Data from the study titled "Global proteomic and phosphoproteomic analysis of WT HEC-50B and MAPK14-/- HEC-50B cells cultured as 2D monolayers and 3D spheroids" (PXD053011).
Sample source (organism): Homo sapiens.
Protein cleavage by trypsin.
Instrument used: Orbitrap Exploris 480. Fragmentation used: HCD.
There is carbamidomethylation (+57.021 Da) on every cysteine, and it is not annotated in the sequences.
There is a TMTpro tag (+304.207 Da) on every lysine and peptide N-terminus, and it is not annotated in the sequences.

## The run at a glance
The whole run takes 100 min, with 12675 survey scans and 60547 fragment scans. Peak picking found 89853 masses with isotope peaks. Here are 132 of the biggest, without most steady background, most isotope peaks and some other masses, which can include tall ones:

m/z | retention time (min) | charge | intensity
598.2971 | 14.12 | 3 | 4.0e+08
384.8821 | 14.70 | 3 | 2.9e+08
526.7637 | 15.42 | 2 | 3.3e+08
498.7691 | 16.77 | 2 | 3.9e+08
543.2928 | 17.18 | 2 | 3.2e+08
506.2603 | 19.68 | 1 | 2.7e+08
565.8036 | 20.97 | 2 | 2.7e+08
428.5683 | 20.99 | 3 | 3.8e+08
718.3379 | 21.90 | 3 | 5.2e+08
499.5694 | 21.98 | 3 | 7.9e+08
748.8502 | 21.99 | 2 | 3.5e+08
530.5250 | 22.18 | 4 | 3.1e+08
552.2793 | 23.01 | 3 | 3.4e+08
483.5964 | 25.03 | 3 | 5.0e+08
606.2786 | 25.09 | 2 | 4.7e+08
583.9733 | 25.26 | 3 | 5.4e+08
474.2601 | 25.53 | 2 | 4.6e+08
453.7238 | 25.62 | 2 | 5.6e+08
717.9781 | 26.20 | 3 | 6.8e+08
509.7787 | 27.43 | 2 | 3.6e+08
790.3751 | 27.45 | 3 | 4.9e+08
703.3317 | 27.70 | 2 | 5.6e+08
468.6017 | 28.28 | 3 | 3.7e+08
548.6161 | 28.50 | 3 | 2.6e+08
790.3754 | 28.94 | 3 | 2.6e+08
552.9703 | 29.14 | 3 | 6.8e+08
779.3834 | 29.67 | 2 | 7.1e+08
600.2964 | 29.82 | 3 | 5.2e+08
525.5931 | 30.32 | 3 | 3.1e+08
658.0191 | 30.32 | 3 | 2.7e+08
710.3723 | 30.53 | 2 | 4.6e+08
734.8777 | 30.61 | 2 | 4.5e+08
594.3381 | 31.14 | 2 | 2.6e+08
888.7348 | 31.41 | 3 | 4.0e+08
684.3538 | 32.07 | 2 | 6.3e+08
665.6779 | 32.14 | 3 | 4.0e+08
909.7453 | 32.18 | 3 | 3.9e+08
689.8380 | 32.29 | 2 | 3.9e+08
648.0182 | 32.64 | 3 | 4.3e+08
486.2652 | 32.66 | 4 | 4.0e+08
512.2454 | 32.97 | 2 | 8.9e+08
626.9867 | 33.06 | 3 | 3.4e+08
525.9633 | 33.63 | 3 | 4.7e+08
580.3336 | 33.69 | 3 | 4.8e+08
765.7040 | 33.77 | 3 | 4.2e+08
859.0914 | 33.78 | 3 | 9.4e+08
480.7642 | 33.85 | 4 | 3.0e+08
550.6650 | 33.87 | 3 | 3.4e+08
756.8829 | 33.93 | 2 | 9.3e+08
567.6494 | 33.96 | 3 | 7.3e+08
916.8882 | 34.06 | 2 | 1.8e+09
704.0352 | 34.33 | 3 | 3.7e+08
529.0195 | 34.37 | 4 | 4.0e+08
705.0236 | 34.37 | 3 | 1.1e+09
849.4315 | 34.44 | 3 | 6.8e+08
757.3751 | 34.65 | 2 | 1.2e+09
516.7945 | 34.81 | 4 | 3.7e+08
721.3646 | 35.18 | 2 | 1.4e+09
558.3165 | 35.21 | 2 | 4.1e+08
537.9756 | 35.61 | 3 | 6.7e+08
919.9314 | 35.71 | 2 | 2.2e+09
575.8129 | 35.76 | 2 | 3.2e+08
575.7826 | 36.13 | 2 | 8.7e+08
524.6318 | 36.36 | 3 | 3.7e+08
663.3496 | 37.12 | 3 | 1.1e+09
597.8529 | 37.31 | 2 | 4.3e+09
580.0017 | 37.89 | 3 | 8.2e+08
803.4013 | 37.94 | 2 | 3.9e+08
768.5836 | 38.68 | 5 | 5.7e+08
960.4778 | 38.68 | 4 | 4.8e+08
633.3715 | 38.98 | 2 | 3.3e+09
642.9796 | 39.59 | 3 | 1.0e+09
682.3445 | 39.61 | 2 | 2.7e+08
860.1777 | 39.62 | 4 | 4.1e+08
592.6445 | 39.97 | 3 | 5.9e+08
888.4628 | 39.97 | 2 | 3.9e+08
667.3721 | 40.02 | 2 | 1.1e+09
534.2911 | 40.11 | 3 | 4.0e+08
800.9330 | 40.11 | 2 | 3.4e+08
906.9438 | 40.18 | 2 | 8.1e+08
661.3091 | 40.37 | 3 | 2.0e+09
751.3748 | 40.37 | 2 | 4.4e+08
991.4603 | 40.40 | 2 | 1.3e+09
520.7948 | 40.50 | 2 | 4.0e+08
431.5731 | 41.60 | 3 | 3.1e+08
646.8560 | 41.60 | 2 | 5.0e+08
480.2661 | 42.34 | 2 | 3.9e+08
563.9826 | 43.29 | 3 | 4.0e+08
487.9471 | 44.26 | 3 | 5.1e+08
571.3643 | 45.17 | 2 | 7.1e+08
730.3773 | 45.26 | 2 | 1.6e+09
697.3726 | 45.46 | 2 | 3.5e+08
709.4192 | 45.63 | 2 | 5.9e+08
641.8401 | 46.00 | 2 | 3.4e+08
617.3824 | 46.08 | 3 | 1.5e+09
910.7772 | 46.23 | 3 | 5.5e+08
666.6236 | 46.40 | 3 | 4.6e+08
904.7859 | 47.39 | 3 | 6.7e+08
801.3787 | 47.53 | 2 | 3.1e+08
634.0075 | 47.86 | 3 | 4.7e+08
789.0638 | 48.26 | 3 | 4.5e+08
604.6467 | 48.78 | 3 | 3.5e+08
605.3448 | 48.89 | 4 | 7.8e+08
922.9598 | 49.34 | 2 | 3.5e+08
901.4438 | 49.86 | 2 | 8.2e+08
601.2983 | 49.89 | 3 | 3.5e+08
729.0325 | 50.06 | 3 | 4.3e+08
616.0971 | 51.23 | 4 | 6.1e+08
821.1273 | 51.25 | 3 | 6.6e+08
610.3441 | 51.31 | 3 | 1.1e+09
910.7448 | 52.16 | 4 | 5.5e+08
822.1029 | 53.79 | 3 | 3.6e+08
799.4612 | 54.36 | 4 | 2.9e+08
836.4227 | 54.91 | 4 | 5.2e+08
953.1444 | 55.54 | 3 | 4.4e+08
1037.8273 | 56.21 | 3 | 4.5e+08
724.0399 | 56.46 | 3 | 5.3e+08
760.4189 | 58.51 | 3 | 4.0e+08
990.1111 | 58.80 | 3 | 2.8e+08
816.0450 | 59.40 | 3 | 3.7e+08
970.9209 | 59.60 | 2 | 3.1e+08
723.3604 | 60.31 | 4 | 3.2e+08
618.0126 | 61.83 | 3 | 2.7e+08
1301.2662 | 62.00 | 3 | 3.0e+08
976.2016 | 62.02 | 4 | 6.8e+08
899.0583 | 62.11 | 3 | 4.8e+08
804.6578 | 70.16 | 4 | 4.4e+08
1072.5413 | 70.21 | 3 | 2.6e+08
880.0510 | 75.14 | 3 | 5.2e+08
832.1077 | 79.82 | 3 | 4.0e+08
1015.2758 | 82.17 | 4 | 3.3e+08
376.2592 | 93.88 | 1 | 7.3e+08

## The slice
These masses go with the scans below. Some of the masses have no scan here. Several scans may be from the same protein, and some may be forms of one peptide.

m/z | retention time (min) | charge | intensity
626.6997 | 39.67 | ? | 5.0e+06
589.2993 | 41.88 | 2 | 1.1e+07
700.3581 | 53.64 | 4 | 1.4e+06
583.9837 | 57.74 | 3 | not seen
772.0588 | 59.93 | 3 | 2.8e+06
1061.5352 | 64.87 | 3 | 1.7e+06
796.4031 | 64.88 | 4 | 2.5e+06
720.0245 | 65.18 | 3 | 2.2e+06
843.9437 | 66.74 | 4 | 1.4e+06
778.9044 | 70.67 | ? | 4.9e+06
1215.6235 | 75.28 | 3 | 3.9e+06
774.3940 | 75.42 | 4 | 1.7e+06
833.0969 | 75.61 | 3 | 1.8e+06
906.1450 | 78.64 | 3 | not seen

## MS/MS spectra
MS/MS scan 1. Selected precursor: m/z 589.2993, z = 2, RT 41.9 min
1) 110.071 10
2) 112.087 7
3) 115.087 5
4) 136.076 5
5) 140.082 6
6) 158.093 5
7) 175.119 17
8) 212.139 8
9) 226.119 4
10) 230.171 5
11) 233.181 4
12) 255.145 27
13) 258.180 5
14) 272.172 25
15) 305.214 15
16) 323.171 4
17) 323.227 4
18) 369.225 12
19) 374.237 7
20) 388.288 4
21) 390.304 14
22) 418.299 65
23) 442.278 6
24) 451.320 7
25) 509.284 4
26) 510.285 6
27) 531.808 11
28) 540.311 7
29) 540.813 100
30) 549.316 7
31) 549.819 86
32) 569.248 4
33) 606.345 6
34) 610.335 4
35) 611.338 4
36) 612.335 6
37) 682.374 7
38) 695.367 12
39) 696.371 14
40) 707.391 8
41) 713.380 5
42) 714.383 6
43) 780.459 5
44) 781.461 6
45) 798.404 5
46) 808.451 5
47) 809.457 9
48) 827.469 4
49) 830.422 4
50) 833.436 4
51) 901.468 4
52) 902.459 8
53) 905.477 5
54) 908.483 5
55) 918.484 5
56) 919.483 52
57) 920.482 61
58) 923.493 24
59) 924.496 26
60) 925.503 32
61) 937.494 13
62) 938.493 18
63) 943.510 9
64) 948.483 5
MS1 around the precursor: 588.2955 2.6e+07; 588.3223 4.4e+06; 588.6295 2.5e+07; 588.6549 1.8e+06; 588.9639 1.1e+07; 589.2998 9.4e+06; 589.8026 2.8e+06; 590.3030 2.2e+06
Identified fragments:
175.119	y1
272.172	y2
442.278	y4
158.093	y1-NH3
255.145	y2-NH3
695.367	b4-H3PO4
808.451	b5-H3PO4
540.311	p-H3PO4²⁺
112.087	immonium R-NH3
136.076	immonium Y
305.214	whole tag
Candidate sequences:
#1 S(ph)TYGIPR (confidence 80%)
#2 ST(ph)YGIPR (confidence 5%)
#3 something unlisted (confidence 15%)
The fragments leave the site open.
From: General transcription factor II-I (GTF2I, P78347)

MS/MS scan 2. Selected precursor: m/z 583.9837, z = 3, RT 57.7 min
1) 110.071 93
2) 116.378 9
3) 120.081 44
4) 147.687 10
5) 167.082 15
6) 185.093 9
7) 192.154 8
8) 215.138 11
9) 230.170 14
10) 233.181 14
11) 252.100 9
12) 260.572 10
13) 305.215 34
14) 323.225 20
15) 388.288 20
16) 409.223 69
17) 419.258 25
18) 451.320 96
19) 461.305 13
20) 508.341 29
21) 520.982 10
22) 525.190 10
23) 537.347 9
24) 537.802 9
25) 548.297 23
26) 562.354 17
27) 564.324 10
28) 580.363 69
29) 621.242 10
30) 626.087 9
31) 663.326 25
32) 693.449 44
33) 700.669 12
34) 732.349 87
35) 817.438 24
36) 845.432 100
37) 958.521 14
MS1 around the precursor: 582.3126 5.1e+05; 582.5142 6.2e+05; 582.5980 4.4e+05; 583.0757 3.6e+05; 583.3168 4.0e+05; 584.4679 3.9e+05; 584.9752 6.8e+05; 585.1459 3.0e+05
Identified fragments: none made
Candidate sequences: unidentified

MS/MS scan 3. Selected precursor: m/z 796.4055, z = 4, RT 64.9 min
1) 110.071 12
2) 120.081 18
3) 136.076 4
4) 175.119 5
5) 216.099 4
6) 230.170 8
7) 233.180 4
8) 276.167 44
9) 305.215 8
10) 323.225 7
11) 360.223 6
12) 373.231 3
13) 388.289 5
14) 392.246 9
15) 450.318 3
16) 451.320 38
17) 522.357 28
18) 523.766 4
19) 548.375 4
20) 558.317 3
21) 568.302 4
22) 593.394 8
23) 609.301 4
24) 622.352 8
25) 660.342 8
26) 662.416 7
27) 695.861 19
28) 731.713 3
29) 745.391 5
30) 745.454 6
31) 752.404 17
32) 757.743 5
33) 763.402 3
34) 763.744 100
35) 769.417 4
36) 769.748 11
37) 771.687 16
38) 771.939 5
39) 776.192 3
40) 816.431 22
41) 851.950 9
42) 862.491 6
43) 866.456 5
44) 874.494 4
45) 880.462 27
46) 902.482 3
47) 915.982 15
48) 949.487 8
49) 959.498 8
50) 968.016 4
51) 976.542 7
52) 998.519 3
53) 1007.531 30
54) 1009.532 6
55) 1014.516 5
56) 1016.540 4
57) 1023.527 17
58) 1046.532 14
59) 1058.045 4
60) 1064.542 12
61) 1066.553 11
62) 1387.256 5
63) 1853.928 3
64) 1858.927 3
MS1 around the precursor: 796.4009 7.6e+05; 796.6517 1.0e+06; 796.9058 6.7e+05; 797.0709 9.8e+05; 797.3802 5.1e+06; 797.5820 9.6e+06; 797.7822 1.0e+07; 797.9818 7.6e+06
Identified fragments:
451.320	y1
522.357	y2
593.394	y3
862.491	b5
660.342	b9²⁺
695.861	b10²⁺
752.404	b11²⁺
816.431	b12²⁺
851.950	b13²⁺
880.462	b14²⁺
915.982	b15²⁺
959.498	b16²⁺
1023.527	b17²⁺
662.416	y4-H3PO4
1014.516	b17-H2O²⁺
216.099	internal-GAS
120.081	immonium F
305.215	whole tag
Candidate sequences:
#1 LSELDDRADALQAGASQFETS(ph)AAK (confidence 85%)
#2 LSELDDRADALQAGASQFET(ph)SAAK (confidence 10%)
The fragments leave the site open.
From: Vesicle-associated membrane protein 2 (VAMP2, P63027) (or a close relative)

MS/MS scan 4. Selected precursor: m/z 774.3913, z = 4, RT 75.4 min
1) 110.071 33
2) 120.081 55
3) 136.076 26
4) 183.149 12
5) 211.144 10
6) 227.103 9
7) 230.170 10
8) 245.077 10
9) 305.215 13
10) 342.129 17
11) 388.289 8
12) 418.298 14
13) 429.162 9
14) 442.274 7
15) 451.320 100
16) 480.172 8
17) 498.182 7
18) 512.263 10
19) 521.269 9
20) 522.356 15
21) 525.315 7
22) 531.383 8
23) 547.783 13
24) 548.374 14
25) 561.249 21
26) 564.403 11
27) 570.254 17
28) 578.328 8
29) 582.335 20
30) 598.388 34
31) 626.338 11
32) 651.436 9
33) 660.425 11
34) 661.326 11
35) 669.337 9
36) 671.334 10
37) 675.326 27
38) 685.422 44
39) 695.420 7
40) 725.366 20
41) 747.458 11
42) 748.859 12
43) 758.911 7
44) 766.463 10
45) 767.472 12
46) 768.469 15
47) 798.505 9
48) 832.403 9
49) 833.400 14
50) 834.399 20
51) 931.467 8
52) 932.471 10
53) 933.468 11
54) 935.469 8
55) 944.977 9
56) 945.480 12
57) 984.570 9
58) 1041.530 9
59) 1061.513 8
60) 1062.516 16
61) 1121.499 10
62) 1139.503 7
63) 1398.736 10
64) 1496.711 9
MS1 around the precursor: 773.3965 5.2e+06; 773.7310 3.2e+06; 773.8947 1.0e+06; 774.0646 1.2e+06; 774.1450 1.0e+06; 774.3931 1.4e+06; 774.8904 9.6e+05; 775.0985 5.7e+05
Identified fragments:
451.320	y1
598.388	y2
685.422	y3
798.505	y4
984.570	y6
442.274	b1
1139.503	b7
570.254	b7²⁺
675.326	b9²⁺
1496.711	b10
748.859	b10²⁺
1041.530	b7-H3PO4
1121.499	b7-H2O
521.269	b7-H3PO4²⁺
561.249	b7-H2O²⁺
626.338	b9-H3PO4²⁺
1398.736	b10-H3PO4
183.149	internal-PL-CO
211.144	internal-PL
227.103	internal-PE
245.077	internal-ED
342.129	internal-PED
429.162	internal-PEDS
110.071	immonium H
120.081	immonium F
305.215	whole tag
Candidate sequences:
#1 HSLDS(ph)NTPLFPEDSSVGELSFK (confidence 55%)
#2 HS(ph)LDSNTPLFPEDSSVGELSFK (confidence 25%)
#3 HSLDSNT(ph)PLFPEDSSVGELSFK (confidence 15%)
The fragments leave the site open.
From: Neurobeachin-like protein 1 (NBEAL1, Q6ZS30)

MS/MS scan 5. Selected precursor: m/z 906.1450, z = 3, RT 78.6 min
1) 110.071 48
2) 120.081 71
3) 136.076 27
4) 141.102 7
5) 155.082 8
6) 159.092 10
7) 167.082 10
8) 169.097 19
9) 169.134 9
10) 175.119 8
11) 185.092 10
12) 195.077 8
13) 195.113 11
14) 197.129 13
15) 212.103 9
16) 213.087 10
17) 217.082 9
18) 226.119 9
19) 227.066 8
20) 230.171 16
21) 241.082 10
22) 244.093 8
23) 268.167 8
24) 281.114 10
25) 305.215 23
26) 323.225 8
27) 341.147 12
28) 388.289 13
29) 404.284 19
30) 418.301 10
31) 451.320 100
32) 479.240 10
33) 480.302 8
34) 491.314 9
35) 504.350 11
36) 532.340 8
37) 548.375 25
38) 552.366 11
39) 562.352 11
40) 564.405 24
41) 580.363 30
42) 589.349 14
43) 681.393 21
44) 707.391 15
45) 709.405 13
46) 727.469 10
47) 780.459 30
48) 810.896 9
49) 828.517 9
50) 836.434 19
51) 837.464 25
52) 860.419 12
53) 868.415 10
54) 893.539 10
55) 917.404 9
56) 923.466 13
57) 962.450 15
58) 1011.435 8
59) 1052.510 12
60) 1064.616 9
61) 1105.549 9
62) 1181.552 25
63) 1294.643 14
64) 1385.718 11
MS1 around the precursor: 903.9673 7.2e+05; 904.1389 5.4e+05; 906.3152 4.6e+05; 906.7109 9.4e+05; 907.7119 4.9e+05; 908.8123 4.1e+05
Identified fragments:
451.320	y1
564.405	y2
727.469	y3
828.517	y4
681.393	b3
780.459	b4
893.539	b5
1064.616	b7
120.081	immonium F
136.076	immonium Y
305.215	whole tag
Candidate sequences:
#1 TFQVLGNLYSEGDCTYLK (confidence 90%)
From: Methylcrotonoyl-CoA carboxylase subunit alpha, mitochondrial (MCCC1, Q96RQ3)

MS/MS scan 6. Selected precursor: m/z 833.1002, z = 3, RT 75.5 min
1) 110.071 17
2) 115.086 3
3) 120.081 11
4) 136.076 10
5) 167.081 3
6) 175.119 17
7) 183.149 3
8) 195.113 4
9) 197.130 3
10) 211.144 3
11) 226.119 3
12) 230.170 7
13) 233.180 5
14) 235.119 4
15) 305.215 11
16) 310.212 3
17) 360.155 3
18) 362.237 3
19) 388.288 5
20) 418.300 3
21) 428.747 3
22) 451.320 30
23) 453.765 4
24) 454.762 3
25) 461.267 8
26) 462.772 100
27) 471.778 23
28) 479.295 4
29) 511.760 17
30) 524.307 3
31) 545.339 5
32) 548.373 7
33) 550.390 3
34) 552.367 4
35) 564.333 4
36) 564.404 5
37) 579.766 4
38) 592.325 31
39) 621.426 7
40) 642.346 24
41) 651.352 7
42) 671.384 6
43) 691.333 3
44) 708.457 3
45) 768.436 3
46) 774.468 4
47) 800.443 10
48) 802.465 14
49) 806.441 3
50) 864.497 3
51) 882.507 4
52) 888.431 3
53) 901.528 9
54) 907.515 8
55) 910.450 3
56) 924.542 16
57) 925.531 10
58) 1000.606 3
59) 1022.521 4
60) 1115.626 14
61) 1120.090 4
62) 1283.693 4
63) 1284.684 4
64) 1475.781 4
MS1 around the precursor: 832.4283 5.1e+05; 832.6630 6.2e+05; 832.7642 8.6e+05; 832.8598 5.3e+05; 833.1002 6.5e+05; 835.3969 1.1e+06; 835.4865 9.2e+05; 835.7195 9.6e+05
Identified fragments:
175.119	y1
545.339	y5
1022.521	y9
511.760	y9²⁺
691.333	y12²⁺
362.237	b1
592.325	b3
802.465	b5
901.528	b6
1000.606	b7
1115.626	b8
671.384	y7-H3PO4
924.542	y9-H3PO4
462.772	y9-H3PO4²⁺
1283.693	y12-H3PO4
642.346	y12-H3PO4²⁺
564.333	a3
774.468	a5
183.149	internal-PI-CO
211.144	internal-PI
310.212	internal-PIV
360.155	internal-DPF
524.307	internal-PIVVD
120.081	immonium F
305.215	whole tag
Candidate sequences:
#1 GTEPIVVDPFDPRGS(ph)GSLLR picked at isotope +1 (confidence 90%)
#2 GTEPIVVDPFDPRGSGS(ph)LLR picked at isotope +1 (confidence 5%)
The fragments leave the site open.
From: E3 ubiquitin-protein ligase CBL (CBL, P22681)

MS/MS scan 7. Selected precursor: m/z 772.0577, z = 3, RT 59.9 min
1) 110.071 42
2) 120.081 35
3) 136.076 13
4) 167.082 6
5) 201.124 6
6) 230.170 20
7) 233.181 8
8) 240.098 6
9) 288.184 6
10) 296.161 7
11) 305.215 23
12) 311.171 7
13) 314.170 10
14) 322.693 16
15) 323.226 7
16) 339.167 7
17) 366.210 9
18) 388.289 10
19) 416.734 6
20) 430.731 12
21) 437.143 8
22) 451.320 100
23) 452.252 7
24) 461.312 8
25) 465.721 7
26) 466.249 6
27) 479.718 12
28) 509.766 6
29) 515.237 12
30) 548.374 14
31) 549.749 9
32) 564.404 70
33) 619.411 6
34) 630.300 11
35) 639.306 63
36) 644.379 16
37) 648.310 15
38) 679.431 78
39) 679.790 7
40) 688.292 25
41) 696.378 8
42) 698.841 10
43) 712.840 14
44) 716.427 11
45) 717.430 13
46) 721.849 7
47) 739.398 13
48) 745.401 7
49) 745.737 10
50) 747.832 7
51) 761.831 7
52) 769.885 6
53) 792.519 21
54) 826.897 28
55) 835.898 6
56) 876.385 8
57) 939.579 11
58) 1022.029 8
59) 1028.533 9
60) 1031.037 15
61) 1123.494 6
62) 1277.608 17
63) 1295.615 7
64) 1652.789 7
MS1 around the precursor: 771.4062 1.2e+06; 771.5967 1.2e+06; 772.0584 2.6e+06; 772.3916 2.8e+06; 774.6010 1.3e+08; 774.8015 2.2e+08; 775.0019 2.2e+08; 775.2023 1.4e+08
Identified fragments:
451.320	y1
564.404	y2
679.431	y3
792.519	y4
939.579	y5
461.312	b1
288.184	b2²⁺
479.718	b5²⁺
515.237	b6²⁺
688.292	b10²⁺
761.831	b11²⁺
644.379	b3-H3PO4
322.693	b3-H3PO4²⁺
366.210	b4-H3PO4²⁺
430.731	b5-H3PO4²⁺
466.249	b6-H3PO4²⁺
509.766	b7-H3PO4²⁺
549.749	b7-H2O²⁺
1277.608	b10-H3PO4
639.306	b10-H3PO4²⁺
679.790	b10-NH3²⁺
712.840	b11-H3PO4²⁺
1652.789	b13-H3PO4
826.897	b13-H3PO4²⁺
739.398	p-H3PO4³⁺
120.081	immonium F
305.215	whole tag
Candidate sequences:
#1 RNS(ph)SEASSGDFLDLK (confidence 99%)
From: Jupiter microtubule associated homolog 1 (JPT1, Q9UK76)

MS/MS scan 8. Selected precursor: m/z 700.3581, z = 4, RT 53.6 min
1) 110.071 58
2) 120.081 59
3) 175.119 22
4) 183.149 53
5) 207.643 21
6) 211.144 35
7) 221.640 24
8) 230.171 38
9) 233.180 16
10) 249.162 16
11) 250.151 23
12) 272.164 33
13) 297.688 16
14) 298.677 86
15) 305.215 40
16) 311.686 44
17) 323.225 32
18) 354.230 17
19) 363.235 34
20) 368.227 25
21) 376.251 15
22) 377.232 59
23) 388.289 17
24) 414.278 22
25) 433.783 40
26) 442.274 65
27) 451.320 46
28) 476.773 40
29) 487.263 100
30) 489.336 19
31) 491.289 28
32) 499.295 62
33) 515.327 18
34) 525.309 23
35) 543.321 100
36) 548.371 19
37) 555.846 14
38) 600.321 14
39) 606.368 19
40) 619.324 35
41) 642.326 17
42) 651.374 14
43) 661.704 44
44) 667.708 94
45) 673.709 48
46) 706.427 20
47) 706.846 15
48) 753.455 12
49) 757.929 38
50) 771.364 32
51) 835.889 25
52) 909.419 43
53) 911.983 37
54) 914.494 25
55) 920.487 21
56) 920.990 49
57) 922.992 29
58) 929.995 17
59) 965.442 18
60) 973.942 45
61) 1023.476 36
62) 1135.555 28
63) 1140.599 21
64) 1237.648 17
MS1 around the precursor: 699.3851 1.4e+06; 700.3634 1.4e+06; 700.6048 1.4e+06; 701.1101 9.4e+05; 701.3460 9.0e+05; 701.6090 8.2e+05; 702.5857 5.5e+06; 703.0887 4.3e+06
Identified fragments:
476.773	y5²⁺
642.326	y8²⁺
706.846	y9²⁺
771.364	y10²⁺
835.889	y11²⁺
909.419	y12²⁺
973.942	y13²⁺
1023.476	y14²⁺
442.274	b1
221.640	b1²⁺
543.321	b2
272.164	b2²⁺
753.455	b4
377.232	b4²⁺
491.289	b6²⁺
525.309	b2-H2O
311.686	b3-H2O²⁺
368.227	b4-H2O²⁺
414.278	a1
515.327	a2
110.071	immonium H
120.081	immonium F
305.215	whole tag
Candidate sequences:
#1 HTPLVEFEEEESDKRESE (confidence 99%)
From: Methylcrotonoyl-CoA carboxylase subunit alpha, mitochondrial (MCCC1, Q96RQ3)

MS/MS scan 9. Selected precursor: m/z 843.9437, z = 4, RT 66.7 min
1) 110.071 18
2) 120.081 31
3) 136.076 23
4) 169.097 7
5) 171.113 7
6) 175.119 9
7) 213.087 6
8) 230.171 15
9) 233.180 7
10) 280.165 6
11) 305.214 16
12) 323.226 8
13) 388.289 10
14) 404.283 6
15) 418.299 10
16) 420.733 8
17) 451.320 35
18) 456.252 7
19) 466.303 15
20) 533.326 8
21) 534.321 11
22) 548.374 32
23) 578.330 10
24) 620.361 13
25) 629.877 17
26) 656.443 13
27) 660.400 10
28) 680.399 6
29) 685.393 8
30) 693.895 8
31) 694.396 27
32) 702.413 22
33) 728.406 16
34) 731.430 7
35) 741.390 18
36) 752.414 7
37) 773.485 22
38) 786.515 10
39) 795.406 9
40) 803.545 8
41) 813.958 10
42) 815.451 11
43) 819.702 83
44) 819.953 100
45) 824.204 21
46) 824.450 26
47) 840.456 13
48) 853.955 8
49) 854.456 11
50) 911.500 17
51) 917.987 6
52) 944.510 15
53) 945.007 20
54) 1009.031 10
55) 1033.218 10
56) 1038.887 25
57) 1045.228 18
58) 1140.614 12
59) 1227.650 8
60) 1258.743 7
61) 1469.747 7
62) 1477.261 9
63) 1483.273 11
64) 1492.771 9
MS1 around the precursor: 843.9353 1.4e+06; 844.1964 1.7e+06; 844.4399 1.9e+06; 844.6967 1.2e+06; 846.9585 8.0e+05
Identified fragments:
451.320	y1
803.545	y4
466.303	y5²⁺
1258.743	y8
629.877	y8²⁺
694.396	y9²⁺
853.955	y12²⁺
404.283	b1
620.361	b10²⁺
693.895	b11²⁺
786.515	y4-NH3
945.007	y14-H3PO4²⁺
656.443	b3-NH3
728.406	b12-H3PO4²⁺
944.510	b16-H3PO4²⁺
1009.031	b17-H3PO4²⁺
120.081	immonium F
305.214	whole tag
854.456	y12²⁺ isotope
Candidate sequences:
#1 VLRPPGGGSNFS(ph)LGFDEPTEQPVRK (confidence 90%)
From: Jupiter microtubule associated homolog 1 (JPT1, Q9UK76)

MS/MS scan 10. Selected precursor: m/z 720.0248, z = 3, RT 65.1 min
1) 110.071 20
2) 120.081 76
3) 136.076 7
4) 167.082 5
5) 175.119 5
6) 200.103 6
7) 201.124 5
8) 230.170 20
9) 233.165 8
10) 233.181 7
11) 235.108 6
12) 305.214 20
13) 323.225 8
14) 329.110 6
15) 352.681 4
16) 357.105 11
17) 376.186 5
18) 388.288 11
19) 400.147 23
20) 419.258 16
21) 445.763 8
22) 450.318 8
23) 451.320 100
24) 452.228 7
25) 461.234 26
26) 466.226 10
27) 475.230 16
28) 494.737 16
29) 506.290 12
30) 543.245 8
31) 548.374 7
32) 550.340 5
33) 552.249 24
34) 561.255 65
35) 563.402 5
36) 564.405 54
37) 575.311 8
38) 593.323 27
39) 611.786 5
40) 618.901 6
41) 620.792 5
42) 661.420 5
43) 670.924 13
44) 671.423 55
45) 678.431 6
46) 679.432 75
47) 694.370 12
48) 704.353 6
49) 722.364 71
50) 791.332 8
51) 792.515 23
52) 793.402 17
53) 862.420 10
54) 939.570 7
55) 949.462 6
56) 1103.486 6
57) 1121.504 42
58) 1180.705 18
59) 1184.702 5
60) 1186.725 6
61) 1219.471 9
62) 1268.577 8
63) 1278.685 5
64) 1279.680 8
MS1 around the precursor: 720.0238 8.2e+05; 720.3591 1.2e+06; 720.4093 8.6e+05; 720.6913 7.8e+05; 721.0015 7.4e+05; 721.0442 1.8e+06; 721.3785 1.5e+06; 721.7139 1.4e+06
Against scan 7, the neutral mass is about 156.10 Da lighter. Shared peaks include scan 7's y1, y2, y3 and y4.
Identified fragments:
451.320	y1
564.405	y2
679.432	y3
792.515	y4
419.258	b1
506.290	b2
593.323	b3
722.364	b4
793.402	b5
1219.471	b9
661.420	y3-H2O
575.311	b3-H2O
704.353	b4-H2O
862.420	b6-H3PO4
949.462	b7-H3PO4
1121.504	b9-H3PO4
1268.577	b10-H3PO4
694.370	a4
376.186	internal-DFL
120.081	immonium F
305.214	whole tag
Candidate sequences:
#1 NSSEAS(ph)SGDFLDLK (confidence 70%)
#2 NSSEASS(ph)GDFLDLK (confidence 25%)
The fragments leave the site open.
From: Jupiter microtubule associated homolog 1 (JPT1, Q9UK76)

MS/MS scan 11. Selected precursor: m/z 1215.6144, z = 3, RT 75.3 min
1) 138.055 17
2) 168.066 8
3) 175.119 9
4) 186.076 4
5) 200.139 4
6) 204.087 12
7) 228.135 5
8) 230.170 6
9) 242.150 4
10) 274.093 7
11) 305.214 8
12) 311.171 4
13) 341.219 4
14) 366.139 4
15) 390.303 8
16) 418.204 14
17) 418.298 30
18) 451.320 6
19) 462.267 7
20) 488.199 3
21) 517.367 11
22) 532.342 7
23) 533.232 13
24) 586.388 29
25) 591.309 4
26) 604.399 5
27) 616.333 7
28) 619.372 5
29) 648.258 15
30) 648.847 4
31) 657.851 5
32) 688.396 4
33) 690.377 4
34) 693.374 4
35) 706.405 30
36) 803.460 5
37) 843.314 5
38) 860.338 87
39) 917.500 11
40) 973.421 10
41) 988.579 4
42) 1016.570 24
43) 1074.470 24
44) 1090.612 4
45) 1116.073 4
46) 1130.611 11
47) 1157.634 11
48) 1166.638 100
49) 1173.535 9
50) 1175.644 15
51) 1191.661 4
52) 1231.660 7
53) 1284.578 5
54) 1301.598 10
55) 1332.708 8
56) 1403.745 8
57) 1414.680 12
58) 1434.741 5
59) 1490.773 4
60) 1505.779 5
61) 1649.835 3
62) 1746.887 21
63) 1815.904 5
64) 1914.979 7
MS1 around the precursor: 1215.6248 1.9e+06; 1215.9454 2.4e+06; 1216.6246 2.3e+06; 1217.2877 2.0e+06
Identified fragments:
175.119	y1
418.204	y3
533.232	y4
648.258	y5
860.338	y7
973.421	y8
1074.470	y9
1173.535	y10
1301.598	y11
1414.680	y12
418.298	b1
532.342	b2
619.372	b3
706.405	b4
803.460	b5
917.500	b6
1016.570	b7
1130.611	b8
1231.660	b9
1332.708	b10
1403.745	b11
1490.773	b12
843.314	y7-NH3
1284.578	y11-NH3
688.396	b4-H2O
390.303	a1
988.579	a7
200.139	internal-LN-CO
228.135	internal-LN
242.150	internal-IQ
311.171	internal-PNV
341.219	internal-LNI
305.214	whole tag
Candidate sequences:
#1 INSSPNVNTTASGVEDLNIIQVTIPDDDNER (confidence 99%)
From: General transcription factor II-I (GTF2I, P78347)

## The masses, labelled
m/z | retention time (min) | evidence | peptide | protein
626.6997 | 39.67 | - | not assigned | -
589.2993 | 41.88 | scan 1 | S(ph)TYGIPR (site uncertain) | GTF2I
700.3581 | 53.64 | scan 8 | HTPLVEFEEEESDKRESE | MCCC1
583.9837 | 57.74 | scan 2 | not assigned | -
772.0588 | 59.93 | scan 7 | RNS(ph)SEASSGDFLDLK | JPT1
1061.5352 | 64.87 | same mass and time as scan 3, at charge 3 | LSELDDRADALQAGASQFETS(ph)AAK (site uncertain) | VAMP2 (or a close relative)
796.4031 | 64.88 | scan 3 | LSELDDRADALQAGASQFETS(ph)AAK (site uncertain) | VAMP2 (or a close relative)
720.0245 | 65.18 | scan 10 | NSSEAS(ph)SGDFLDLK (site uncertain) | JPT1
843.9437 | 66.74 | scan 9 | VLRPPGGGSNFS(ph)LGFDEPTEQPVRK | JPT1
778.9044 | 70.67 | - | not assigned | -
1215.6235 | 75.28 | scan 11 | INSSPNVNTTASGVEDLNIIQVTIPDDDNER | GTF2I
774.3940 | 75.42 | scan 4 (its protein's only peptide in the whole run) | HSLDS(ph)NTPLFPEDSSVGELSFK (site uncertain) | NBEAL1 (rests on one peptide)
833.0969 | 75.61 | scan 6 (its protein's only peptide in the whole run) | GTEPIVVDPFDPRGS(ph)GSLLR picked at isotope +1 (site uncertain) | CBL (rests on one peptide)
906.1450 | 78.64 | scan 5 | TFQVLGNLYSEGDCTYLK | MCCC1

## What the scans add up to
- Scans 1 and 11: 2 peptides of General transcription factor II-I (GTF2I, P78347). These scans cover residues 412-418 and 828-858 of its 998 residues.
- Scans 5 and 8: 2 peptides of Methylcrotonoyl-CoA carboxylase subunit alpha, mitochondrial (MCCC1, Q96RQ3). These scans cover residues 582-599 and 708-725 of its 725 residues.
- Scans 7, 9 and 10: 3 peptides of Jupiter microtubule associated homolog 1 (JPT1, Q9UK76). These scans cover residues 20-44 and 85-99 of its 154 residues.